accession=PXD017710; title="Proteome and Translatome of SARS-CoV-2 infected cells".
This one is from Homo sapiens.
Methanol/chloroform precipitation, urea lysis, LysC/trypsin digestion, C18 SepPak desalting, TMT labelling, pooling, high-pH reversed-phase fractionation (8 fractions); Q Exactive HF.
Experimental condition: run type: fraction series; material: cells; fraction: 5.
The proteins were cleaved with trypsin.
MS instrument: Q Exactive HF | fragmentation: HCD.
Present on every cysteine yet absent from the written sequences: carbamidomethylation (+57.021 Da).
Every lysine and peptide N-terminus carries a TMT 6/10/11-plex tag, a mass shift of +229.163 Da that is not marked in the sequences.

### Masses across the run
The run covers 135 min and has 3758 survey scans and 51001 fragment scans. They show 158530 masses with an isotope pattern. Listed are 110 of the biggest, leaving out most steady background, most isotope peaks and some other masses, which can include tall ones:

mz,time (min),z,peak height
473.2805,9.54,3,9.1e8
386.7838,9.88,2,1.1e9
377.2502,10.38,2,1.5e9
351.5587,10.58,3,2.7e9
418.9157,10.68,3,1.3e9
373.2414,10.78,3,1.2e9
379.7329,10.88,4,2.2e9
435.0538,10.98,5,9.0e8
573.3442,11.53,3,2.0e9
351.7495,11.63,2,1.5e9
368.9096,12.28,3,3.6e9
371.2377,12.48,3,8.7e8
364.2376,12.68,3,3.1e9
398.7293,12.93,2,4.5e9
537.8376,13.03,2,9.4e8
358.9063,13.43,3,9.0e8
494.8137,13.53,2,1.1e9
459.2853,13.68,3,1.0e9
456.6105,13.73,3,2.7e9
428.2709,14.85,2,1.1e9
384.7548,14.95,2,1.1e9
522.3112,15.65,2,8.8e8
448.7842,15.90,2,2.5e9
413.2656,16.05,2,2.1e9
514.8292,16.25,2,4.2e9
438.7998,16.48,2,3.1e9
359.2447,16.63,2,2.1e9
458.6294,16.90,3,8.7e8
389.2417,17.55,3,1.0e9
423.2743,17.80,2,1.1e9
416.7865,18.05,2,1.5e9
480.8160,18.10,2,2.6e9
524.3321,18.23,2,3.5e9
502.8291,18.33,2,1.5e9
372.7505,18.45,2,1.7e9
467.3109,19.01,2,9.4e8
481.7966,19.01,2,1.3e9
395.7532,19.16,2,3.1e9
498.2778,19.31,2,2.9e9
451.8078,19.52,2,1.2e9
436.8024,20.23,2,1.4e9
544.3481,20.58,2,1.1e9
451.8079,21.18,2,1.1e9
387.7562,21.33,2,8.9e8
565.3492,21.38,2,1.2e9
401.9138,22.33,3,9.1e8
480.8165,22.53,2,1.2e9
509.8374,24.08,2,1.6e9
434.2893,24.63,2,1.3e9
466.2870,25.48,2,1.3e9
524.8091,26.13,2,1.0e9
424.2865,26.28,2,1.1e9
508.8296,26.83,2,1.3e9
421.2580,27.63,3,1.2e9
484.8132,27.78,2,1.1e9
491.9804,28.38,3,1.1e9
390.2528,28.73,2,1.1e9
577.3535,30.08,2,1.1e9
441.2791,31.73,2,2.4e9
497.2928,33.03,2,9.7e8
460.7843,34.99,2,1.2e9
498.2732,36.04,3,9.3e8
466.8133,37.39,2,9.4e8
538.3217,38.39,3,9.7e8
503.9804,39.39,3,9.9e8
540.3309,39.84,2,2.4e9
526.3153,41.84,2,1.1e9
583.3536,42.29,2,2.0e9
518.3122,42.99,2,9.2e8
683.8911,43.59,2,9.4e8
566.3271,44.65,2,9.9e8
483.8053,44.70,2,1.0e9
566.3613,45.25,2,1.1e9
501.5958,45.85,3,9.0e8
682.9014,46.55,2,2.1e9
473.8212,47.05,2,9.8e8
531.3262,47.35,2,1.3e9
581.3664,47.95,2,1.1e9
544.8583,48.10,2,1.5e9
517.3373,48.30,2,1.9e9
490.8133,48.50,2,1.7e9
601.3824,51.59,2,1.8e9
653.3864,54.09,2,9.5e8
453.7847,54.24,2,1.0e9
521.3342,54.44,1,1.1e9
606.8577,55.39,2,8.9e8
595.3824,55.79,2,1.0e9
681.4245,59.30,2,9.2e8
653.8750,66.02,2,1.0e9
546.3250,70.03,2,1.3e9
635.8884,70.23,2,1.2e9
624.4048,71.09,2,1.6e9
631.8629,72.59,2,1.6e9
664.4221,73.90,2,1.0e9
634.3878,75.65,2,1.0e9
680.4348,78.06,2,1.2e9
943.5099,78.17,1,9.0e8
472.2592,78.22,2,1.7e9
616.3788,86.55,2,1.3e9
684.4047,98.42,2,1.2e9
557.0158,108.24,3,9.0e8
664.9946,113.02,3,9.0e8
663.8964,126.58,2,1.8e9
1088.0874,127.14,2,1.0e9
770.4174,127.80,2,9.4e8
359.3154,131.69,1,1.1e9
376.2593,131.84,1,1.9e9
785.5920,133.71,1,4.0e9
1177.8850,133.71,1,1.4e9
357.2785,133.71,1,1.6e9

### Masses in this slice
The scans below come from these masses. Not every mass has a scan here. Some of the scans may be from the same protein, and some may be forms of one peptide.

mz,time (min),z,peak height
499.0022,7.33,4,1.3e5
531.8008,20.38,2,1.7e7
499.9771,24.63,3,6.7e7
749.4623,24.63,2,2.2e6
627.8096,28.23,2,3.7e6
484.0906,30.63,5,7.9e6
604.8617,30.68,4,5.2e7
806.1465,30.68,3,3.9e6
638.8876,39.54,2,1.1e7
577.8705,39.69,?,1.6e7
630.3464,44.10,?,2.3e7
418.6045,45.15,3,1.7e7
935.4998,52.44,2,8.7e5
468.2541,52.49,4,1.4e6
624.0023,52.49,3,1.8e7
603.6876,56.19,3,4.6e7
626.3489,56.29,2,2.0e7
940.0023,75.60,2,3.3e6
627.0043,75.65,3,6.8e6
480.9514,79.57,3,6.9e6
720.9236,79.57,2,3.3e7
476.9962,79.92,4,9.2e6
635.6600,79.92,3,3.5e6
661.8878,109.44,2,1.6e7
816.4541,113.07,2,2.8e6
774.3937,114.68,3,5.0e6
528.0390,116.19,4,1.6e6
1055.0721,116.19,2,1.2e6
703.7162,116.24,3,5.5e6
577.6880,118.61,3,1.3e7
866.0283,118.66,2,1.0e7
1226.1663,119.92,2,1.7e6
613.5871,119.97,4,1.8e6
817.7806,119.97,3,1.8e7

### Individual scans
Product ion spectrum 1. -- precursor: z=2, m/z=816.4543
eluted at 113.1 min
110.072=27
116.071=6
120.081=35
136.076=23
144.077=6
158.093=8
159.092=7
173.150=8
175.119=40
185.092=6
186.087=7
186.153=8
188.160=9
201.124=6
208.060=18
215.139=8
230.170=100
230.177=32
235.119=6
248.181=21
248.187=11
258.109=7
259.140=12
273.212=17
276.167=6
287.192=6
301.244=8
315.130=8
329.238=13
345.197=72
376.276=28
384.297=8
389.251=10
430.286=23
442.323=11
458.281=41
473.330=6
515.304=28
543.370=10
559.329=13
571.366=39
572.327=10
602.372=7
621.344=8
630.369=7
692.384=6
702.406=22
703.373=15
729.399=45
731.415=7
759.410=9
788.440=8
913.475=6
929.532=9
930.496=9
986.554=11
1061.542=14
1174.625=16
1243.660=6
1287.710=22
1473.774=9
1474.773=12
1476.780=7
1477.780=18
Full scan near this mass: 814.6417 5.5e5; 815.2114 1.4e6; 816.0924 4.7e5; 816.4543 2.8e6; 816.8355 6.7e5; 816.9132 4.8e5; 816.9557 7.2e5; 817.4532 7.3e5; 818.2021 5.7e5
Call: DLLMNLGQEITR
Confidence: 99%
Other candidates: none
Peak annotations: y1-NH3 (158.093); y1 (175.119); whole tag (230.170); y2-NH3 (259.140); y2 (276.167); GQE internal (315.130); b1 (345.197); y3 (389.251); a2 (430.286); b2 (458.281); a3 (543.370); b3 (571.366); b4 (702.406); y6 (703.373); y8-NH3 (913.475); b6 (929.532); y8 (930.496); b7 (986.554); y9 (1061.542); y10 (1174.625); b9 (1243.660); y11 (1287.710)

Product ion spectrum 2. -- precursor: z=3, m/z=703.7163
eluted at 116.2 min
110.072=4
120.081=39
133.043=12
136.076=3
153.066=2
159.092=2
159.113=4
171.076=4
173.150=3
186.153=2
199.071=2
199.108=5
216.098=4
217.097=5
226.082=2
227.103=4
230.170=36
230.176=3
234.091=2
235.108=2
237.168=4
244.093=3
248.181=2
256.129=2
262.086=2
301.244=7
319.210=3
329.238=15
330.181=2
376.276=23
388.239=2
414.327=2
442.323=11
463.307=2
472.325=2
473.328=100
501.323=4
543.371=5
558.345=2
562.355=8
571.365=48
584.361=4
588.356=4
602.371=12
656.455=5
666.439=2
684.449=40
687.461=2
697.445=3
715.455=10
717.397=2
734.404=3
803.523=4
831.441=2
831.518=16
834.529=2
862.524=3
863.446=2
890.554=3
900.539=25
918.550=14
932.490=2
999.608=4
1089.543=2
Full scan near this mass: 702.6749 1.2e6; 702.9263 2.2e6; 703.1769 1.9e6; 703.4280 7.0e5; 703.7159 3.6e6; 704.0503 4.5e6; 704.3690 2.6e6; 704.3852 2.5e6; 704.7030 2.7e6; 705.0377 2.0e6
Call: VIELFSVCTNEDPK
Confidence: 99%
Other candidates: none
Peak annotations: immonium F (120.081); immonium C(cam) (133.043); TN internal (216.098); FS-H2O internal (217.097); NE-H2O internal (226.082); whole tag (230.170); CT-CO internal (234.091); FS internal (235.108); y2++ (237.168); NE internal (244.093); CT internal (262.086); a1 (301.244); b1 (329.238); y1 (376.276); a2 (414.327); b2 (442.323); y2 (473.328); a3 (543.371); b3 (571.365); y3 (588.356); a4 (656.455); b4-H2O (666.439); b4 (684.449); y4 (717.397); a5 (803.523); y5 (831.441); b5 (831.518); a6 (890.554); b6-H2O (900.539); b6 (918.550); y6 (932.490); b7-H2O (999.608)

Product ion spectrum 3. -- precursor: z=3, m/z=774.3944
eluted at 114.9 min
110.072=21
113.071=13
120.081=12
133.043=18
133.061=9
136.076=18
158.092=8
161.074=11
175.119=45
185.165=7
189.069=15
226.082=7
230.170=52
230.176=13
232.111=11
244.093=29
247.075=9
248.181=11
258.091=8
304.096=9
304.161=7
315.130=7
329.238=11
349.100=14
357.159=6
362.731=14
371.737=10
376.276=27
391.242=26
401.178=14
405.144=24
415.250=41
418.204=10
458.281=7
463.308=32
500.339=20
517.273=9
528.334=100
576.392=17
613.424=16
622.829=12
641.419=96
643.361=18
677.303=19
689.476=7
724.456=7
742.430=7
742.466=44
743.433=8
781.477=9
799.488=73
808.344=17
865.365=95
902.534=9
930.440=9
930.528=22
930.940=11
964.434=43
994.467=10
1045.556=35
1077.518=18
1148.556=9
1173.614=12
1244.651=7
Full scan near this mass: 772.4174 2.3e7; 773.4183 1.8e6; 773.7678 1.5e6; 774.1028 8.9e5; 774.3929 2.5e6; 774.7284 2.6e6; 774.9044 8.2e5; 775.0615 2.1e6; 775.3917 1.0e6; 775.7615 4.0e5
Call: GQLITGMDQALVGMCVNER
Confidence: 99%
Other candidates: none
Peak annotations: immonium C(cam) (133.043); y1-NH3 (158.092); GM-CO internal (161.074); y1 (175.119); GM internal (189.069); whole tag (230.170); DQ internal (244.093); MD internal (247.075); GMD internal (304.096); y2 (304.161); DQA internal (315.130); GMC internal (349.100); y3-NH3 (401.178); TGMD internal (405.144); b2 (415.250); y3 (418.204); a3 (500.339); y4 (517.273); b3 (528.334); a4 (613.424); b4 (641.419); y5 (677.303); b5-H2O (724.456); b5 (742.466); b6-H2O (781.477); b6 (799.488); y6 (808.344); y7 (865.365); a7 (902.534); b7 (930.528); y8 (964.434); b8 (1045.556); y9 (1077.518); y10 (1148.556); b9 (1173.614); b10 (1244.651)

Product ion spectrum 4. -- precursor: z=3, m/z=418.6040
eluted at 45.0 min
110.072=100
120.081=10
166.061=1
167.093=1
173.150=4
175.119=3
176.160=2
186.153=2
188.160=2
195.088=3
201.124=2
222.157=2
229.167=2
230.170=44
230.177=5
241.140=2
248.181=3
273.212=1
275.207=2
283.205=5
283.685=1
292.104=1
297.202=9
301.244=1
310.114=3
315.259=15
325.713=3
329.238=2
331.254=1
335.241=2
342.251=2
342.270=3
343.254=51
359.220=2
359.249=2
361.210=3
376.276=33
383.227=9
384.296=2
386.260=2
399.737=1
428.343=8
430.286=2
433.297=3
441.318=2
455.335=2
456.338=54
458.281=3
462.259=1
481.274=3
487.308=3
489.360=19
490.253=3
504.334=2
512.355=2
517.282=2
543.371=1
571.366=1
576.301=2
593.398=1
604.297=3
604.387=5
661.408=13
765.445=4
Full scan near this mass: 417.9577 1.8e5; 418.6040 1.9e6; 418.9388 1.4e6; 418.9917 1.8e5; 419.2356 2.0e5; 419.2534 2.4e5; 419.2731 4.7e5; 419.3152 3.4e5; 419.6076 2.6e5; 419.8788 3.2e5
Call: LLHGDIK
Confidence: 65%
Other candidates: IIHGDIK (confidence 30%)
The I/L forms fit the peaks equally well.
Peak annotations (best match): immonium H (110.072); HG-CO internal (167.093); HG internal (195.088); whole tag (230.170); b3++ (297.202); HGD internal (310.114); a1 (315.259); b4++ (325.713); b1 (343.254); y1-NH3 (359.249); y1 (376.276); b5++ (383.227); y5++ (399.737); a2 (428.343); b2 (456.338); y2 (489.360); b3 (593.398); y3 (604.387); y4 (661.408); b5 (765.445)

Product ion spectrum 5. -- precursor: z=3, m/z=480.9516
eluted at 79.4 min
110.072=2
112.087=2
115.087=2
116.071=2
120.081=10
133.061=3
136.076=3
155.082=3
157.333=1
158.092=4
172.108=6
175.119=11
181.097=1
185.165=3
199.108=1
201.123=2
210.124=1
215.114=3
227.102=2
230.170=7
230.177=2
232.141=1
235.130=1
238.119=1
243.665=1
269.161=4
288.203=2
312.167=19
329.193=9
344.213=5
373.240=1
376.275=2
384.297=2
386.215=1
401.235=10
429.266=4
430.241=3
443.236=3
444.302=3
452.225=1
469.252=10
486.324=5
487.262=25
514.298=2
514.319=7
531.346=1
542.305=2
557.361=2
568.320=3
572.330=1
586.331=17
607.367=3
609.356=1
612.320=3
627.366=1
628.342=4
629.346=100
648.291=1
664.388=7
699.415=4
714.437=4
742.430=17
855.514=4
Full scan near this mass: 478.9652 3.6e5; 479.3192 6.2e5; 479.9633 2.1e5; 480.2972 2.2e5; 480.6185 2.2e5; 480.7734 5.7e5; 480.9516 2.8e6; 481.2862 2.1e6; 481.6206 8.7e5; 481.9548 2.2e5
Call: NGIDILVGTPGR
Confidence: 99%
Other candidates: none
Peak annotations: immonium R-NH3 (112.087); PG internal (155.082); y1-NH3 (158.092); y1 (175.119); TP-H2O internal (181.097); TP internal (199.108); y2-NH3 (215.114); whole tag (230.170); y2 (232.141); y5-H2O++ (235.130); y3-NH3 (312.167); y3 (329.193); b1 (344.213); a2 (373.240); b2 (401.235); y4 (430.241); y5-H2O (469.252); a3 (486.324); y5 (487.262); b3 (514.319); y6-H2O (568.320); y6 (586.331); b4-NH3 (612.320); b4 (629.346); y7 (699.415); a5 (714.437); b5 (742.430); b6 (855.514)

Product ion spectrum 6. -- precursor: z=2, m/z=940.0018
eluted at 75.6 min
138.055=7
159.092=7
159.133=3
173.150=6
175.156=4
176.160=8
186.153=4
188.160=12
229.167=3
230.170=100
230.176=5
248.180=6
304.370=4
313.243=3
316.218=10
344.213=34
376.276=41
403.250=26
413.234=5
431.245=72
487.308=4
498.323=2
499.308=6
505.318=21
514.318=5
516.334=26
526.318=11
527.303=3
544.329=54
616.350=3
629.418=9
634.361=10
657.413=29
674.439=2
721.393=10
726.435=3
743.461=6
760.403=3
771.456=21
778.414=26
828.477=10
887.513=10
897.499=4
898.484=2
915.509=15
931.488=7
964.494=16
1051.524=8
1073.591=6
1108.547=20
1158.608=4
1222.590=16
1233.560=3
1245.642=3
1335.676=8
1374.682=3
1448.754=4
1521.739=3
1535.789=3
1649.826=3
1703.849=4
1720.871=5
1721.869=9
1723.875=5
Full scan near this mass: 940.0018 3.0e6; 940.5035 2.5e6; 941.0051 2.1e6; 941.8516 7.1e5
Call: NSLLNGSWGSEEK
Confidence: 99%
Other candidates: none
Peak annotations: immonium W (159.092); whole tag (230.170); a1 (316.218); b1 (344.213); y1 (376.276); a2 (403.250); b2-H2O (413.234); b2 (431.245); y2-H2O (487.308); y2 (505.318); a3 (516.334); b3-H2O (526.318); b3-NH3 (527.303); b3 (544.329); y3-H2O (616.350); a4 (629.418); y3 (634.361); b4 (657.413); y4 (721.393); a5 (743.461); y5-H2O (760.403); b5 (771.456); y5 (778.414); b6 (828.477); a7 (887.513); b7-H2O (897.499); b7-NH3 (898.484); b7 (915.509); precursor-NH3++ (931.488); y6 (964.494); y7 (1051.524); y8 (1108.547); b9 (1158.608); y9 (1222.590); b10 (1245.642); y10 (1335.676); b11 (1374.682); y11 (1448.754); y12 (1535.789)

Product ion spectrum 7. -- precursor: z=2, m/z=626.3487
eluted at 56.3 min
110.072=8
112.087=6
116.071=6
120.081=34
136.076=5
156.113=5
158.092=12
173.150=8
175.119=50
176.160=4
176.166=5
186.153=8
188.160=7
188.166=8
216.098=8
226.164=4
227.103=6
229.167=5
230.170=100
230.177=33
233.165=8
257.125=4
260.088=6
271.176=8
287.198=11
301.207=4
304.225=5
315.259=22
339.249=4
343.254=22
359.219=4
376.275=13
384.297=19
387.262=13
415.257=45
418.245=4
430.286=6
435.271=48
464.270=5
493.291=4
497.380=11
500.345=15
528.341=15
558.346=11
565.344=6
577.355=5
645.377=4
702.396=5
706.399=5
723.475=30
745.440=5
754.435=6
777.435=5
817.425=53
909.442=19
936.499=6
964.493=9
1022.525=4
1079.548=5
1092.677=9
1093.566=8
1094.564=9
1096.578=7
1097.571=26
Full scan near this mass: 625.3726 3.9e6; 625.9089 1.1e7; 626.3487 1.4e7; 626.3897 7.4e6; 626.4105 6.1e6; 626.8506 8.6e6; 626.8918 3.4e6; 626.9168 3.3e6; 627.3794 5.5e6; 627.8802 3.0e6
Call: ISQSGDFLR
Confidence: 99%
Other candidates: none
Peak annotations: immonium R-NH3 (112.087); immonium F (120.081); y1-NH3 (158.092); y1 (175.119); whole tag (230.170); SGD internal (260.088); y2-NH3 (271.176); a1 (315.259); b1 (343.254); y3-NH3 (418.245); b2 (430.286); y3 (435.271); b3 (558.346); b4 (645.377); b5 (702.396); b6 (817.425); y8 (909.442); a7 (936.499); b7 (964.493)

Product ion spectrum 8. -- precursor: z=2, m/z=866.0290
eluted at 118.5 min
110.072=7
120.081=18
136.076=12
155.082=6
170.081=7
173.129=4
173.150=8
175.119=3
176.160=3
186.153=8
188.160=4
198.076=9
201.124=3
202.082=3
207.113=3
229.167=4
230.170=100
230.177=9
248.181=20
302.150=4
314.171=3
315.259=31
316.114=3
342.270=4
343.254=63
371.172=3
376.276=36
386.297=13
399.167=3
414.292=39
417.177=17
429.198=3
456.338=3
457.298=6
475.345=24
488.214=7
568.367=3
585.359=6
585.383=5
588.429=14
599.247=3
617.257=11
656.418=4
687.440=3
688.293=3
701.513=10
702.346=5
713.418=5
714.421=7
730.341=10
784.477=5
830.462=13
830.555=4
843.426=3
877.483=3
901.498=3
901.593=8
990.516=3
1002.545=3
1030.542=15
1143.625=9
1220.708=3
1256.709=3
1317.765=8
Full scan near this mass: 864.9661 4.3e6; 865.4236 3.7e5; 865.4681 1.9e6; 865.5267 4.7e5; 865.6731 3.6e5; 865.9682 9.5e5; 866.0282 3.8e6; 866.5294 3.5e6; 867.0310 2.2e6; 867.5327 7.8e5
Call: LAPGFDAELIVK
Confidence: 99%
Other candidates: none
Peak annotations: immonium F (120.081); PG internal (155.082); whole tag (230.170); PGF internal (302.150); AEL internal (314.171); a1 (315.259); DAE internal (316.114); b1 (343.254); y1 (376.276); a2 (386.297); b2 (414.292); PGFD internal (417.177); DAEL internal (429.198); y2 (475.345); PGFDA internal (488.214); b4 (568.367); y3 (588.429); PGFDAE internal (617.257); y4 (701.513); b6 (830.462); y5 (830.555); b7 (901.498); y6 (901.593); a8 (1002.545); b8 (1030.542); b9 (1143.625); y9 (1220.708); b10 (1256.709); y10 (1317.765)

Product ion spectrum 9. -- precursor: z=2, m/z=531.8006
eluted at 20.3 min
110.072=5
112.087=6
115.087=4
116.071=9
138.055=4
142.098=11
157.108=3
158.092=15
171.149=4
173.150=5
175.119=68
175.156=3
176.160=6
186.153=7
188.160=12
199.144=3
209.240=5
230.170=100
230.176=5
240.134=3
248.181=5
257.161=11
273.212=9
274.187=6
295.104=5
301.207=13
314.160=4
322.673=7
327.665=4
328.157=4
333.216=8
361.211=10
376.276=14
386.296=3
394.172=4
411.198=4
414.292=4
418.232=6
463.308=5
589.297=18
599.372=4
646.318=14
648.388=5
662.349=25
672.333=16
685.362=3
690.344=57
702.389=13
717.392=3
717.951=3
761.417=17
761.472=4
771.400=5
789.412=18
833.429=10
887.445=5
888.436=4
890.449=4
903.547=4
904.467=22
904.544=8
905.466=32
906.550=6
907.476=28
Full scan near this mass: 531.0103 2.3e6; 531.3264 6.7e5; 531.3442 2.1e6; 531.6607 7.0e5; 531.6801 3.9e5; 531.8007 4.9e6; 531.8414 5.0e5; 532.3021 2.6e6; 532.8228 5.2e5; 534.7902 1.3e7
Call: MGNGTVVR
Confidence: 99%
Other candidates: none
Peak annotations: immonium R-NH3 (112.087); y1-H2O (157.108); y1-NH3 (158.092); y1 (175.119); whole tag (230.170); y2-NH3 (257.161); y2 (274.187); a1 (333.216); b1 (361.211); b2 (418.232); b4 (589.297); a5 (662.349); b5-H2O (672.333); y7-NH3 (685.362); b5 (690.344); y7 (702.389); a6 (761.417); b6-H2O (771.400); b6 (789.412)

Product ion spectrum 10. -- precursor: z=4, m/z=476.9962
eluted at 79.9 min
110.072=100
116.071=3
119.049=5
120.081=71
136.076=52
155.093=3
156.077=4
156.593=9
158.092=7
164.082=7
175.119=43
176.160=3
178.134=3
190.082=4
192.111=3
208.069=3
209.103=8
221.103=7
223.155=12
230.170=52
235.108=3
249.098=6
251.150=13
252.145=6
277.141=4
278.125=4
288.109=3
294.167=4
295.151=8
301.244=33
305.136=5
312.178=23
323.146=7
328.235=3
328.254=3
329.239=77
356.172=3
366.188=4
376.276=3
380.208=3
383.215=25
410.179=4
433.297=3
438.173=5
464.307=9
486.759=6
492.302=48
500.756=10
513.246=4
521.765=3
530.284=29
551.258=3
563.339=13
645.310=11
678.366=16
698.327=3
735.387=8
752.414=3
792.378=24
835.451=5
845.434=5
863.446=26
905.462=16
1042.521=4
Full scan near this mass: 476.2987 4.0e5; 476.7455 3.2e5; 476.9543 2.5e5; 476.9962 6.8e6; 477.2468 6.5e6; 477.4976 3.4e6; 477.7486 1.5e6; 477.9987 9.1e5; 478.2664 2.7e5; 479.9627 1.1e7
Call: VYAN(deam)GQHLFDFAHR
Confidence: 99%
Other candidates: none
Peak annotations: immonium H (110.072); immonium F (120.081); immonium Y (136.076); y2++ (156.593); y1-NH3 (158.092); y1 (175.119); y3++ (192.111); AH internal (209.103); HL-CO internal (223.155); whole tag (230.170); YA internal (235.108); HL internal (251.150); y2-H2O (294.167); y2-NH3 (295.151); a1 (301.244); y2 (312.178); GQH internal (323.146); b1 (329.239); FAH internal (356.172); y3-NH3 (366.188); y3 (383.215); N(deam)GQH internal (438.173); a2 (464.307); b2 (492.302); b7++ (500.756); y8-NH3++ (513.246); y8++ (521.765); y4 (530.284); b3 (563.339); y5 (645.310); b4 (678.366); y12-H2O++ (698.327); b5 (735.387); y6 (792.378); a6 (835.451); b6-H2O (845.434); b6 (863.446); y7 (905.462); y8 (1042.521)

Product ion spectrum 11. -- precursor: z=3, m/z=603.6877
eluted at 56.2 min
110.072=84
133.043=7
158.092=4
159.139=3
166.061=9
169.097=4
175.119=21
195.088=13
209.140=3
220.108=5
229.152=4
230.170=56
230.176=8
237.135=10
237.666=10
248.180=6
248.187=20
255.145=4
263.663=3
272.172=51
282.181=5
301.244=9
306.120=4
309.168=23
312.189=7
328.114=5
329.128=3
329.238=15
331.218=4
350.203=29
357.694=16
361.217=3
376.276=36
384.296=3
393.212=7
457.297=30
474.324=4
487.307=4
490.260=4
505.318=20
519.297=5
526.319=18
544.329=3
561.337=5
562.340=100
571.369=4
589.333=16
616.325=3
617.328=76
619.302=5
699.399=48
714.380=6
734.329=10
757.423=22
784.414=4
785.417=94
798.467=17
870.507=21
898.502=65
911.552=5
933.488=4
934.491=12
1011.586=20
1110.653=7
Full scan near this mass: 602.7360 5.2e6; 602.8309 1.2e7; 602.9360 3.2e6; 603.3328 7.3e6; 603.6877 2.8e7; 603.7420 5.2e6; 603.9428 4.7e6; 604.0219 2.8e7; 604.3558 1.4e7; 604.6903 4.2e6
Call: VQCPALIVHGEK
Confidence: 99%
Other candidates: none
Peak annotations: immonium H (110.072); immonium C(cam) (133.043); PA internal (169.097); HG internal (195.088); VH-CO internal (209.140); whole tag (230.170); VH internal (237.135); PAL internal (282.181); a1 (301.244); CPA internal (329.128); b1 (329.238); y4++ (350.203); y1 (376.276); b2 (457.297); y2-H2O (487.307); y2 (505.318); y3-H2O (544.329); y3 (562.340); a3 (589.333); b3 (617.328); y4 (699.399); b4 (714.380); a5 (757.423); b5 (785.417); y5 (798.467); a6 (870.507); b6 (898.502); y6 (911.552); b7 (1011.586); b8 (1110.653)

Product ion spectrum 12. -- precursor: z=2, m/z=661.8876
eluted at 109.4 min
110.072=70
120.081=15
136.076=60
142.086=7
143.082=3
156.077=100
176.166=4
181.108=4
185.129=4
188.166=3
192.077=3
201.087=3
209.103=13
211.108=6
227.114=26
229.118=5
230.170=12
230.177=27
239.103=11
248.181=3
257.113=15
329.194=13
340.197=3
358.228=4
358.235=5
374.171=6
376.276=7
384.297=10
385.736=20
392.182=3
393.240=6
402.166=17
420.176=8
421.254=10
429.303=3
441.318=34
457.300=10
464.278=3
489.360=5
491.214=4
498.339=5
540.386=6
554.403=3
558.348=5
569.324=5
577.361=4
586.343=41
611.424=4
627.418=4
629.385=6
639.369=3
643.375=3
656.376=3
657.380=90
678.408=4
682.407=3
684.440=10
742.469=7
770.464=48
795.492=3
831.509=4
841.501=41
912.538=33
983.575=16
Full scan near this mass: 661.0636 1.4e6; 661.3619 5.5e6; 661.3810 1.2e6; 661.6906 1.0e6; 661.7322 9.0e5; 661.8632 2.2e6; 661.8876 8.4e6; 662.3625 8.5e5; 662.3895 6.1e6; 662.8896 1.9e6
Call: GAVEALAAALAH
Confidence: 99%
Other candidates: none
Peak annotations: immonium H (110.072); AA internal (143.082); y1 (156.077); AL internal (185.129); EA internal (201.087); y2-H2O (209.103); VE-H2O internal (211.108); y2 (227.114); VE internal (229.118); whole tag (230.170); y3 (340.197); b2 (358.228); a3 (429.303); b3 (457.300); a4 (558.348); b4 (586.343); a5 (629.385); b5-H2O (639.369); b5 (657.380); a6 (742.469); b6 (770.464); b7 (841.501); b8 (912.538); b9 (983.575)

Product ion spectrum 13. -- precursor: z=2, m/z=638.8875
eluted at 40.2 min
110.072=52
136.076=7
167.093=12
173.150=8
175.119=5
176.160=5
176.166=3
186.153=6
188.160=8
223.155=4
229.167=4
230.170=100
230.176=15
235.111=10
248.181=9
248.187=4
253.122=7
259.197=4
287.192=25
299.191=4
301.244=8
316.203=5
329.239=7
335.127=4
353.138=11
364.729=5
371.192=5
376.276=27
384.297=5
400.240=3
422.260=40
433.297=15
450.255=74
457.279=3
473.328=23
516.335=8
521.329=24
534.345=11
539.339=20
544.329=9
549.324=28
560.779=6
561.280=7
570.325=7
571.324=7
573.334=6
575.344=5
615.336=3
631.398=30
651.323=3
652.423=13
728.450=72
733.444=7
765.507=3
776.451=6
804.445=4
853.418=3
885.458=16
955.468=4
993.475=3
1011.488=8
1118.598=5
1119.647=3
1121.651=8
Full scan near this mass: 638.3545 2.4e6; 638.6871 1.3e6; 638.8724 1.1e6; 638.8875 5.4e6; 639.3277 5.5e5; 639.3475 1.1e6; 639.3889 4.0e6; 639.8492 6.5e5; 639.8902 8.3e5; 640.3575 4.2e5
Call: GYVPPTGK
Confidence: 99%
Other candidates: none
Peak annotations: immonium Y (136.076); whole tag (230.170); a1 (259.197); b1 (287.192); y4++ (316.203); y5++ (364.729); y1 (376.276); a2 (422.260); y2 (433.297); b2 (450.255); y3-H2O (516.335); a3 (521.329); y3 (534.345); b3 (549.324); y4 (631.398); y5 (728.450)

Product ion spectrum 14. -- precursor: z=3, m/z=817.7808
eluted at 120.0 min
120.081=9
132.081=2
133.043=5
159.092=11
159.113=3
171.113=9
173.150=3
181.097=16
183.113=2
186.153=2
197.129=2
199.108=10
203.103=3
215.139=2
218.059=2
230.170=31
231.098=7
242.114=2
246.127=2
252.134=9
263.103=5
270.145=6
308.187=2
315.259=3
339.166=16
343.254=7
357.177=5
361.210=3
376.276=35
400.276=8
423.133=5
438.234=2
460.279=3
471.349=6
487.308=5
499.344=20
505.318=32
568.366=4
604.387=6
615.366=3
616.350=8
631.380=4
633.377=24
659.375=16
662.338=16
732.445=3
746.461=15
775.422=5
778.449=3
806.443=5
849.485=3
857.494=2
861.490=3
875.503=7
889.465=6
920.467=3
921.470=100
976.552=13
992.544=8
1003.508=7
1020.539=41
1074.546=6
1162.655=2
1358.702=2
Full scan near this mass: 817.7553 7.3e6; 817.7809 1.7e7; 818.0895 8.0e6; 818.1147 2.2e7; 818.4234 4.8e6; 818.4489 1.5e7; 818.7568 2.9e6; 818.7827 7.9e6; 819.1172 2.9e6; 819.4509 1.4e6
Call: LGVCFDVPTASVTEIQEK
Confidence: 99%
Other candidates: none
Peak annotations: immonium F (120.081); immonium C(cam) (133.043); PT-CO internal (171.113); PT-H2O internal (181.097); VP internal (197.129); PT internal (199.108); TE-CO internal (203.103); whole tag (230.170); TE internal (231.098); PTA-H2O internal (252.134); FD internal (263.103); PTA internal (270.145); y3-H2O++ (308.187); a1 (315.259); b1 (343.254); PTAS internal (357.177); y1 (376.276); b2 (400.276); CFD internal (423.133); a3 (471.349); y2-H2O (487.308); b3 (499.344); y2 (505.318); y3-H2O (615.366); y3-NH3 (616.350); a4 (631.380); y3 (633.377); b4 (659.375); y4 (746.461); a5 (778.449); b5 (806.443); y5-H2O (857.494); y5 (875.503); b6 (921.470); y6 (976.552); a7 (992.544); b7 (1020.539); y8 (1162.655); b11-H2O (1358.702)
Probably mixed in: MVSDINNAWGCLEQVEK [z=3] - b2 (460.279); y3 (604.387); b4 (662.338); y4 (732.445); b5 (775.422); y5 (861.490); b6 (889.465); b7 (1003.508); b8 (1074.546)

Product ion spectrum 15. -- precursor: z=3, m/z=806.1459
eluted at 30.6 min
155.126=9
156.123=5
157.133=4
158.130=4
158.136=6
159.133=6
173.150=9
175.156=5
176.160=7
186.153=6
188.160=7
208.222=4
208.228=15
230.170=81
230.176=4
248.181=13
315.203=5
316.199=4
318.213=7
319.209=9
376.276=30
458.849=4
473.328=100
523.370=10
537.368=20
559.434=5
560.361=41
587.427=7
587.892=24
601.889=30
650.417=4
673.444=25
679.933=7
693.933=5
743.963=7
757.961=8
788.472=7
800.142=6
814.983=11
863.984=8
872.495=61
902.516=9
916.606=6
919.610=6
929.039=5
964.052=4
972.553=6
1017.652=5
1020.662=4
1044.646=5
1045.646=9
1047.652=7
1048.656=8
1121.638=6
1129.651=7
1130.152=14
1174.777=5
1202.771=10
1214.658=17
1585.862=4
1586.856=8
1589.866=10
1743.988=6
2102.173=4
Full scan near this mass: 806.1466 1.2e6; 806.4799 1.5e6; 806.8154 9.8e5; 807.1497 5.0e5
Call: KKEEPSQNDISPK
Confidence: 99%
Other candidates: none
Peak annotations: whole tag (230.170); y1 (376.276); y2 (473.328); b3++ (537.368); a1 (559.434); y3 (560.361); b1 (587.427); b4++ (601.889); b5++ (650.417); y4 (673.444); b6++ (693.933); b7++ (757.961); y5 (788.472); precursor-H2O+++ (800.142); b8++ (814.983); b9-NH3++ (863.984); b9++ (872.495); y6 (902.516); b10++ (929.039); b11++ (972.553); a4 (1174.777); b4 (1202.771); y9 (1214.658); b9 (1743.988)

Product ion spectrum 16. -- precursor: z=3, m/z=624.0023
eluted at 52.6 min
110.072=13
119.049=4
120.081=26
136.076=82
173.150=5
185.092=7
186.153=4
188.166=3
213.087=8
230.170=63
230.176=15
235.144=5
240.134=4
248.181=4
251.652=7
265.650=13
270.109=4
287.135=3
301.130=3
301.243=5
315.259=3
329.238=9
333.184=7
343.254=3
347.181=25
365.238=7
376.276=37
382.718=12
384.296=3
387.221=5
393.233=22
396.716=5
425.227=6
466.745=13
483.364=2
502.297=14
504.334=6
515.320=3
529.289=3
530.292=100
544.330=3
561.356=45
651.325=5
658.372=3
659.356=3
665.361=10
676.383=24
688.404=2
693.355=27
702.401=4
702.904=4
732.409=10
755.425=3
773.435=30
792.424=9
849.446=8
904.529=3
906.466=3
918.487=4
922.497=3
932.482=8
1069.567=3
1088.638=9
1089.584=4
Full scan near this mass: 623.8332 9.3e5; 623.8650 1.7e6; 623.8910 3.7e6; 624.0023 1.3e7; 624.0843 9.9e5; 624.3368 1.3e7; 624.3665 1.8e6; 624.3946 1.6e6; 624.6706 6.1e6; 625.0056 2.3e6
Call: YHYVGTFPDGQK
Confidence: 99%
Other candidates: none
Peak annotations: immonium H (110.072); immonium F (120.081); immonium Y (136.076); PD-CO internal (185.092); PD internal (213.087); whole tag (230.170); b2++ (265.650); PDG internal (270.109); HY internal (301.130); b3++ (347.181); a1 (365.238); y1 (376.276); y5++ (387.221); b1 (393.233); b4++ (396.716); b5++ (425.227); b6-H2O++ (466.745); a2 (502.297); y2 (504.334); b2 (530.292); y3-NH3 (544.330); y3 (561.356); y4-H2O (658.372); y4-NH3 (659.356); a3 (665.361); y4 (676.383); b3 (693.355); y5-H2O (755.425); y5 (773.435); b4 (792.424); b5 (849.446); b6-H2O (932.482)

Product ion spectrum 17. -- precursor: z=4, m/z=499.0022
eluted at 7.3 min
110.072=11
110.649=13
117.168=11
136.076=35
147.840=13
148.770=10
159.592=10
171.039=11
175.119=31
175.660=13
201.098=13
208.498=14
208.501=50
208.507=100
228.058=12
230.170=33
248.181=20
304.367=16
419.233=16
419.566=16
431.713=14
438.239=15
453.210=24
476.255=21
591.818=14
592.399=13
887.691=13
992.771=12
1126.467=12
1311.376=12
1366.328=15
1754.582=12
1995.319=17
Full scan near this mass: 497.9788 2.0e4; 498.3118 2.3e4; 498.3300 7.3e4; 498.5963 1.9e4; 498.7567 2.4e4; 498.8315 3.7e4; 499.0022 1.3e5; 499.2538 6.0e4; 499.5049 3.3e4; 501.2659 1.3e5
Call: no confident match

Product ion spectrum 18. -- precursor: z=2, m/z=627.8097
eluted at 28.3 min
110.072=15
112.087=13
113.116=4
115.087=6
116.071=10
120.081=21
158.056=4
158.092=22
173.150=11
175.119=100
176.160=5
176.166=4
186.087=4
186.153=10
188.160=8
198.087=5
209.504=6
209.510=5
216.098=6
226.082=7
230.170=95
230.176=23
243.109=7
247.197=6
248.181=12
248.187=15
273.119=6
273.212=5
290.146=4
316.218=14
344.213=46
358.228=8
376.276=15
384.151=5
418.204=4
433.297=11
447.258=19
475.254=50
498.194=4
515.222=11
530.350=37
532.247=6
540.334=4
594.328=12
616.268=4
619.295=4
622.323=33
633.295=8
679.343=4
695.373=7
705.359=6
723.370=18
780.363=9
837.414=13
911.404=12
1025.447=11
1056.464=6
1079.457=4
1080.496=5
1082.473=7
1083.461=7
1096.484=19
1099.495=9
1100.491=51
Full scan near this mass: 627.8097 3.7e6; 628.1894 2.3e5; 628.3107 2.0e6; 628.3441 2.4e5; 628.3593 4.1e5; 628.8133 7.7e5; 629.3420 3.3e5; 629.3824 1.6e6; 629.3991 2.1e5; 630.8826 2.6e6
Call: NMFTNQDR
Confidence: 99%
Other candidates: none
Peak annotations: immonium R-NH3 (112.087); immonium F (120.081); y1-NH3 (158.092); y1 (175.119); TN-H2O internal (198.087); TN internal (216.098); whole tag (230.170); NQ internal (243.109); y2-NH3 (273.119); y2 (290.146); a1 (316.218); b1 (344.213); y3 (418.204); a2 (447.258); b2 (475.254); y4-NH3 (515.222); y4 (532.247); a3 (594.328); y5-NH3 (616.268); precursor-NH3++ (619.295); b3 (622.323); y5 (633.295); a4 (695.373); b4-H2O (705.359); b4 (723.370); y6 (780.363); b5 (837.414); y7 (911.404); b7 (1080.496)

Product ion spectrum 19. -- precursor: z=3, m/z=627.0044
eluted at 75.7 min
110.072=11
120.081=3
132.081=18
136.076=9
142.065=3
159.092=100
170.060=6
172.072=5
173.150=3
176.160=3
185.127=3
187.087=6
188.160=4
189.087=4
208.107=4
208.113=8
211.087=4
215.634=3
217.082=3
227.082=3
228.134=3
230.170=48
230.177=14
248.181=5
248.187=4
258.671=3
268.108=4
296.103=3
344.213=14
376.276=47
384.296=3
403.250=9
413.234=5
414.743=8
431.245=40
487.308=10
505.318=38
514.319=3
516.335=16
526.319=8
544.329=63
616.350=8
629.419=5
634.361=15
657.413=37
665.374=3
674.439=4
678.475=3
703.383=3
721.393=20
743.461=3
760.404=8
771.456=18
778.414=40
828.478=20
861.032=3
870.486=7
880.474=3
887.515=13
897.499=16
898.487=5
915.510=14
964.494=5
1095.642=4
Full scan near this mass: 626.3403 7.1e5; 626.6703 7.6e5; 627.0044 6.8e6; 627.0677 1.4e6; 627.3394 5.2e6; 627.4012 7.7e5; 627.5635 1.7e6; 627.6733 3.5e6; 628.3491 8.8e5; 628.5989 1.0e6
Same neutral mass as scan 6, at another charge and at about the same time. Shared peaks include scan 6's b6, b7, y1, y2, y3, y4, y5 and y6.
Call: NSLLNGSWGSEEK
Confidence: 99%
Other candidates: none
Peak annotations: immonium W (159.092); NG internal (172.072); SE-CO internal (189.087); SE internal (217.082); LN internal (228.134); whole tag (230.170); b1 (344.213); y1 (376.276); a2 (403.250); b2-H2O (413.234); b2 (431.245); y2-H2O (487.308); y2 (505.318); a3 (516.335); b3-H2O (526.319); b3 (544.329); y3-H2O (616.350); a4 (629.419); y3 (634.361); b4 (657.413); y4-H2O (703.383); y4 (721.393); a5 (743.461); y5-H2O (760.404); b5 (771.456); y5 (778.414); b6 (828.478); a7 (887.515); b7-H2O (897.499); b7-NH3 (898.487); b7 (915.510); y6 (964.494)

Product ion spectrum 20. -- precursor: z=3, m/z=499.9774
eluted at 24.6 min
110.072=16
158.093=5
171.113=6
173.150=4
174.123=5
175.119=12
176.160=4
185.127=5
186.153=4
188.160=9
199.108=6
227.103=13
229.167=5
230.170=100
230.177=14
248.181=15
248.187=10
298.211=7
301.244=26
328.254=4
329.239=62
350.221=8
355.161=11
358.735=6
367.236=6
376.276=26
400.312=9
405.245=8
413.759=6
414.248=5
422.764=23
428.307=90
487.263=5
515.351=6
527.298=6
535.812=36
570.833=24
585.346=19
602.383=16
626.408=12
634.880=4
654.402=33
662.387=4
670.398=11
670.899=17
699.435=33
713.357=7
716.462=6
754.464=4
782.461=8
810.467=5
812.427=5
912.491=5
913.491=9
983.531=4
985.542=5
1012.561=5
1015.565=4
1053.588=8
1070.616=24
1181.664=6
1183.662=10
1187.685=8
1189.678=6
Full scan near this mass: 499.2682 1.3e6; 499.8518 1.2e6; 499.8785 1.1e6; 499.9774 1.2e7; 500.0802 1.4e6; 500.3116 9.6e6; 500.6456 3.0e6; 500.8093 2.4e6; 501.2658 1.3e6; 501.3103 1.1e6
Call: VVPEQPSRK
Confidence: 99%
Other candidates: none
Peak annotations: PE-CO internal (199.108); PE internal (227.103); whole tag (230.170); a1 (301.244); b1 (329.239); y4-NH3++ (350.221); PEQ internal (355.161); y4++ (358.735); y1 (376.276); a2 (400.312); y5-H2O++ (413.759); y5-NH3++ (414.248); y5++ (422.764); b2 (428.307); y2-NH3 (515.351); y7-NH3++ (527.298); y7++ (535.812); y8++ (585.346); y3-NH3 (602.383); a4 (626.408); b4 (654.402); y4-NH3 (699.435); y4 (716.462); a5 (754.464); b5 (782.461); y7-NH3 (1053.588); y7 (1070.616)

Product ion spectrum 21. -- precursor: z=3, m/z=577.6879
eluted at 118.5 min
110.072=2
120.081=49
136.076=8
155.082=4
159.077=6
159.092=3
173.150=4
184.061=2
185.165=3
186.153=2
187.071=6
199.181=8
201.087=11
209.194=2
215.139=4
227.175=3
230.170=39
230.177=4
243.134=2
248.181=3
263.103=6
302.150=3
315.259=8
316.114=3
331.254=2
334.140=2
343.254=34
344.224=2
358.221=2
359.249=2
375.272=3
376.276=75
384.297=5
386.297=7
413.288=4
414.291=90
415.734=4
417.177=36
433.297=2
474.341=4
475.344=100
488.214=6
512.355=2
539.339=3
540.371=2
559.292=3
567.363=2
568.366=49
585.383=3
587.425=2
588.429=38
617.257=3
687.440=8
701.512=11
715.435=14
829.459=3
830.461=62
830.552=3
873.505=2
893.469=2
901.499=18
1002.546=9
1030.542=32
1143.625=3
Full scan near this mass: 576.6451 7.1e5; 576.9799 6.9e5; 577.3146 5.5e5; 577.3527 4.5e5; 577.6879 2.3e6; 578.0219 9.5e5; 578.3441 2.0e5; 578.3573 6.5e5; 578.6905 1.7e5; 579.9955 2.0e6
Same neutral mass as scan 8, at another charge and at about the same time. Shared peaks include scan 8's b7, b8, b9, y1, y2, y3, y4 and y5.
Call: LAPGFDAELIVK
Confidence: 99%
Other candidates: none
Peak annotations: immonium F (120.081); PG internal (155.082); DA-CO internal (159.077); DA internal (187.071); LI-CO internal (199.181); AE internal (201.087); EL-CO internal (215.139); LI internal (227.175); whole tag (230.170); EL internal (243.134); FD internal (263.103); PGF internal (302.150); a1 (315.259); DAE internal (316.114); FDA internal (334.140); b1 (343.254); y1-NH3 (359.249); y1 (376.276); a2 (386.297); b2 (414.291); PGFD internal (417.177); y2 (475.344); PGFDA internal (488.214); a4 (540.371); b4 (568.366); y3 (588.429); PGFDAE internal (617.257); a5 (687.440); y4 (701.512); b5 (715.435); b6 (830.461); y5 (830.552); a7 (873.505); b7 (901.499); a8 (1002.546); b8 (1030.542); b9 (1143.625)

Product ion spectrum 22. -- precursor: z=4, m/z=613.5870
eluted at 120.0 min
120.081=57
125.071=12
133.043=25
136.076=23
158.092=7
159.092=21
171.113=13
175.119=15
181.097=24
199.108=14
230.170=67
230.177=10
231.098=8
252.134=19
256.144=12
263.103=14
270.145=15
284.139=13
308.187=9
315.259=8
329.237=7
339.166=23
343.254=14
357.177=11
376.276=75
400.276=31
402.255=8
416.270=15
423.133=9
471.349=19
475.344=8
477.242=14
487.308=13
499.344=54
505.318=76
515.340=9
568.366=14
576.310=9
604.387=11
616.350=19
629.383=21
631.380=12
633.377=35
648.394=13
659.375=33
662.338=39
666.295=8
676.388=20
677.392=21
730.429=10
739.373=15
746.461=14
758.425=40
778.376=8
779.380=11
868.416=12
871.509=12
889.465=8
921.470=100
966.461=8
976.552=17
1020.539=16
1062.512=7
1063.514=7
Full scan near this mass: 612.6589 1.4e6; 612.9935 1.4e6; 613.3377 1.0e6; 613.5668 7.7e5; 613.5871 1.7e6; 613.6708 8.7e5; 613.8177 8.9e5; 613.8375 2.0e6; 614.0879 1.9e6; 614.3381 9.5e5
The same neutral mass as scan 14, at another charge and at about the same time. The peaks in common include that scan's b4, b6, b7, y1, y2, y3, y4 and y6.
Call: LGVCFDVPTASVTEIQEK
Confidence: 99%
Other candidates: none
Peak annotations: immonium F (120.081); immonium C(cam) (133.043); PT-CO internal (171.113); PT-H2O internal (181.097); PT internal (199.108); whole tag (230.170); TE internal (231.098); PTA-H2O internal (252.134); FD internal (263.103); PTA internal (270.145); y3-H2O++ (308.187); a1 (315.259); b1 (343.254); PTAS internal (357.177); y1 (376.276); b2 (400.276); CFD internal (423.133); a3 (471.349); y2-H2O (487.308); b3 (499.344); y2 (505.318); y3-NH3 (616.350); a4 (631.380); y3 (633.377); b4 (659.375); y4 (746.461); b6 (921.470); y6 (976.552); b7 (1020.539)

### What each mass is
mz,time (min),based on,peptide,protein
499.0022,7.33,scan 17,unassigned,-
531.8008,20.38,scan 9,MGNGTVVR,LGALS4
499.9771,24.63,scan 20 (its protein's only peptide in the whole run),VVPEQPSRK,TGOLN2 (rests on one peptide)
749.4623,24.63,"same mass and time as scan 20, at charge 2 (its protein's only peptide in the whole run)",VVPEQPSRK,TGOLN2 (rests on one peptide)
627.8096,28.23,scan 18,NMFTNQDR,FKBP9 (or a close relative)
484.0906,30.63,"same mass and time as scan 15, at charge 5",KKEEPSQNDISPK,DDX21
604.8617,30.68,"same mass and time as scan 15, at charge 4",KKEEPSQNDISPK,DDX21
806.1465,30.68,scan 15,KKEEPSQNDISPK,DDX21
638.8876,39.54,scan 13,GYVPPTGK,LGALS4
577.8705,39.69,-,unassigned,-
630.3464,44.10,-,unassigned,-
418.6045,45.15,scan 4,LLHGDIK (I or L uncertain),PBK (or a close relative)
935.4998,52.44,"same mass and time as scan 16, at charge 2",YHYVGTFPDGQK,FKBP9
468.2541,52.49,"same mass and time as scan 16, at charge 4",YHYVGTFPDGQK,FKBP9
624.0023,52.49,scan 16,YHYVGTFPDGQK,FKBP9
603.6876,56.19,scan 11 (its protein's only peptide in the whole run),VQCPALIVHGEK,BPHL (rests on one peptide)
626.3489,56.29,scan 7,ISQSGDFLR,FKBP9
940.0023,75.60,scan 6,NSLLNGSWGSEEK,LGALS4
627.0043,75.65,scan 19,NSLLNGSWGSEEK,LGALS4
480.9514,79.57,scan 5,NGIDILVGTPGR,DDX21 (or a close relative)
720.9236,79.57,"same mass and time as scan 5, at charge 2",NGIDILVGTPGR,DDX21 (or a close relative)
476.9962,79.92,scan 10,VYAN(deam)GQHLFDFAHR,LGALS4
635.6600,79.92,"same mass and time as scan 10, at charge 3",VYAN(deam)GQHLFDFAHR,LGALS4
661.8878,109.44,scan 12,GAVEALAAALAH,DDX21
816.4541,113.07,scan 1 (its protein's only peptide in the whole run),DLLMNLGQEITR,GLE1 (rests on one peptide)
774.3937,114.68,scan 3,GQLITGMDQALVGMCVNER,FKBP9
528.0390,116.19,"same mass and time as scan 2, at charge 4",VIELFSVCTNEDPK,PBK
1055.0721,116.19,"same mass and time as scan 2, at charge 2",VIELFSVCTNEDPK,PBK
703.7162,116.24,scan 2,VIELFSVCTNEDPK,PBK
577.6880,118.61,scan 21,LAPGFDAELIVK,FKBP9 (or a close relative)
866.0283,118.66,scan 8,LAPGFDAELIVK,FKBP9 (or a close relative)
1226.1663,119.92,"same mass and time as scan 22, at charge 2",LGVCFDVPTASVTEIQEK,DDX21
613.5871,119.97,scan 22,LGVCFDVPTASVTEIQEK,DDX21
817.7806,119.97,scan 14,LGVCFDVPTASVTEIQEK,DDX21

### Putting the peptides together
- Scans 2 and 4: 2 peptides of Lymphokine-activated killer T-cell-originated protein kinase (PBK, Q96KB5). These scans cover residues 163-169 and 293-306 of its 322 residues. 1 of the peptides could also come from a close relative.
- Scans 3, 7, 8, 16, 18 and 21: 5 peptides of Peptidyl-prolyl cis-trans isomerase FKBP9 (FKBP9, O95302). These scans cover residues 59-70, 88-106, 274-282 and 528-547 of its 570 residues. 2 of the peptides could also come from a close relative.
- Scans 5, 12, 14, 15 and 22: 4 peptides of Nucleolar RNA helicase 2 (DDX21, Q9NR30). These scans cover residues 79-91, 307-318, 606-617 and 679-696 of its 783 residues. 1 of the peptides could also come from a close relative.
- Scans 6, 9, 10, 13 and 19: 4 peptides of Galectin-4 (LGALS4, P56470). These scans cover residues 212-219, 241-261 and 287-300 of its 323 residues.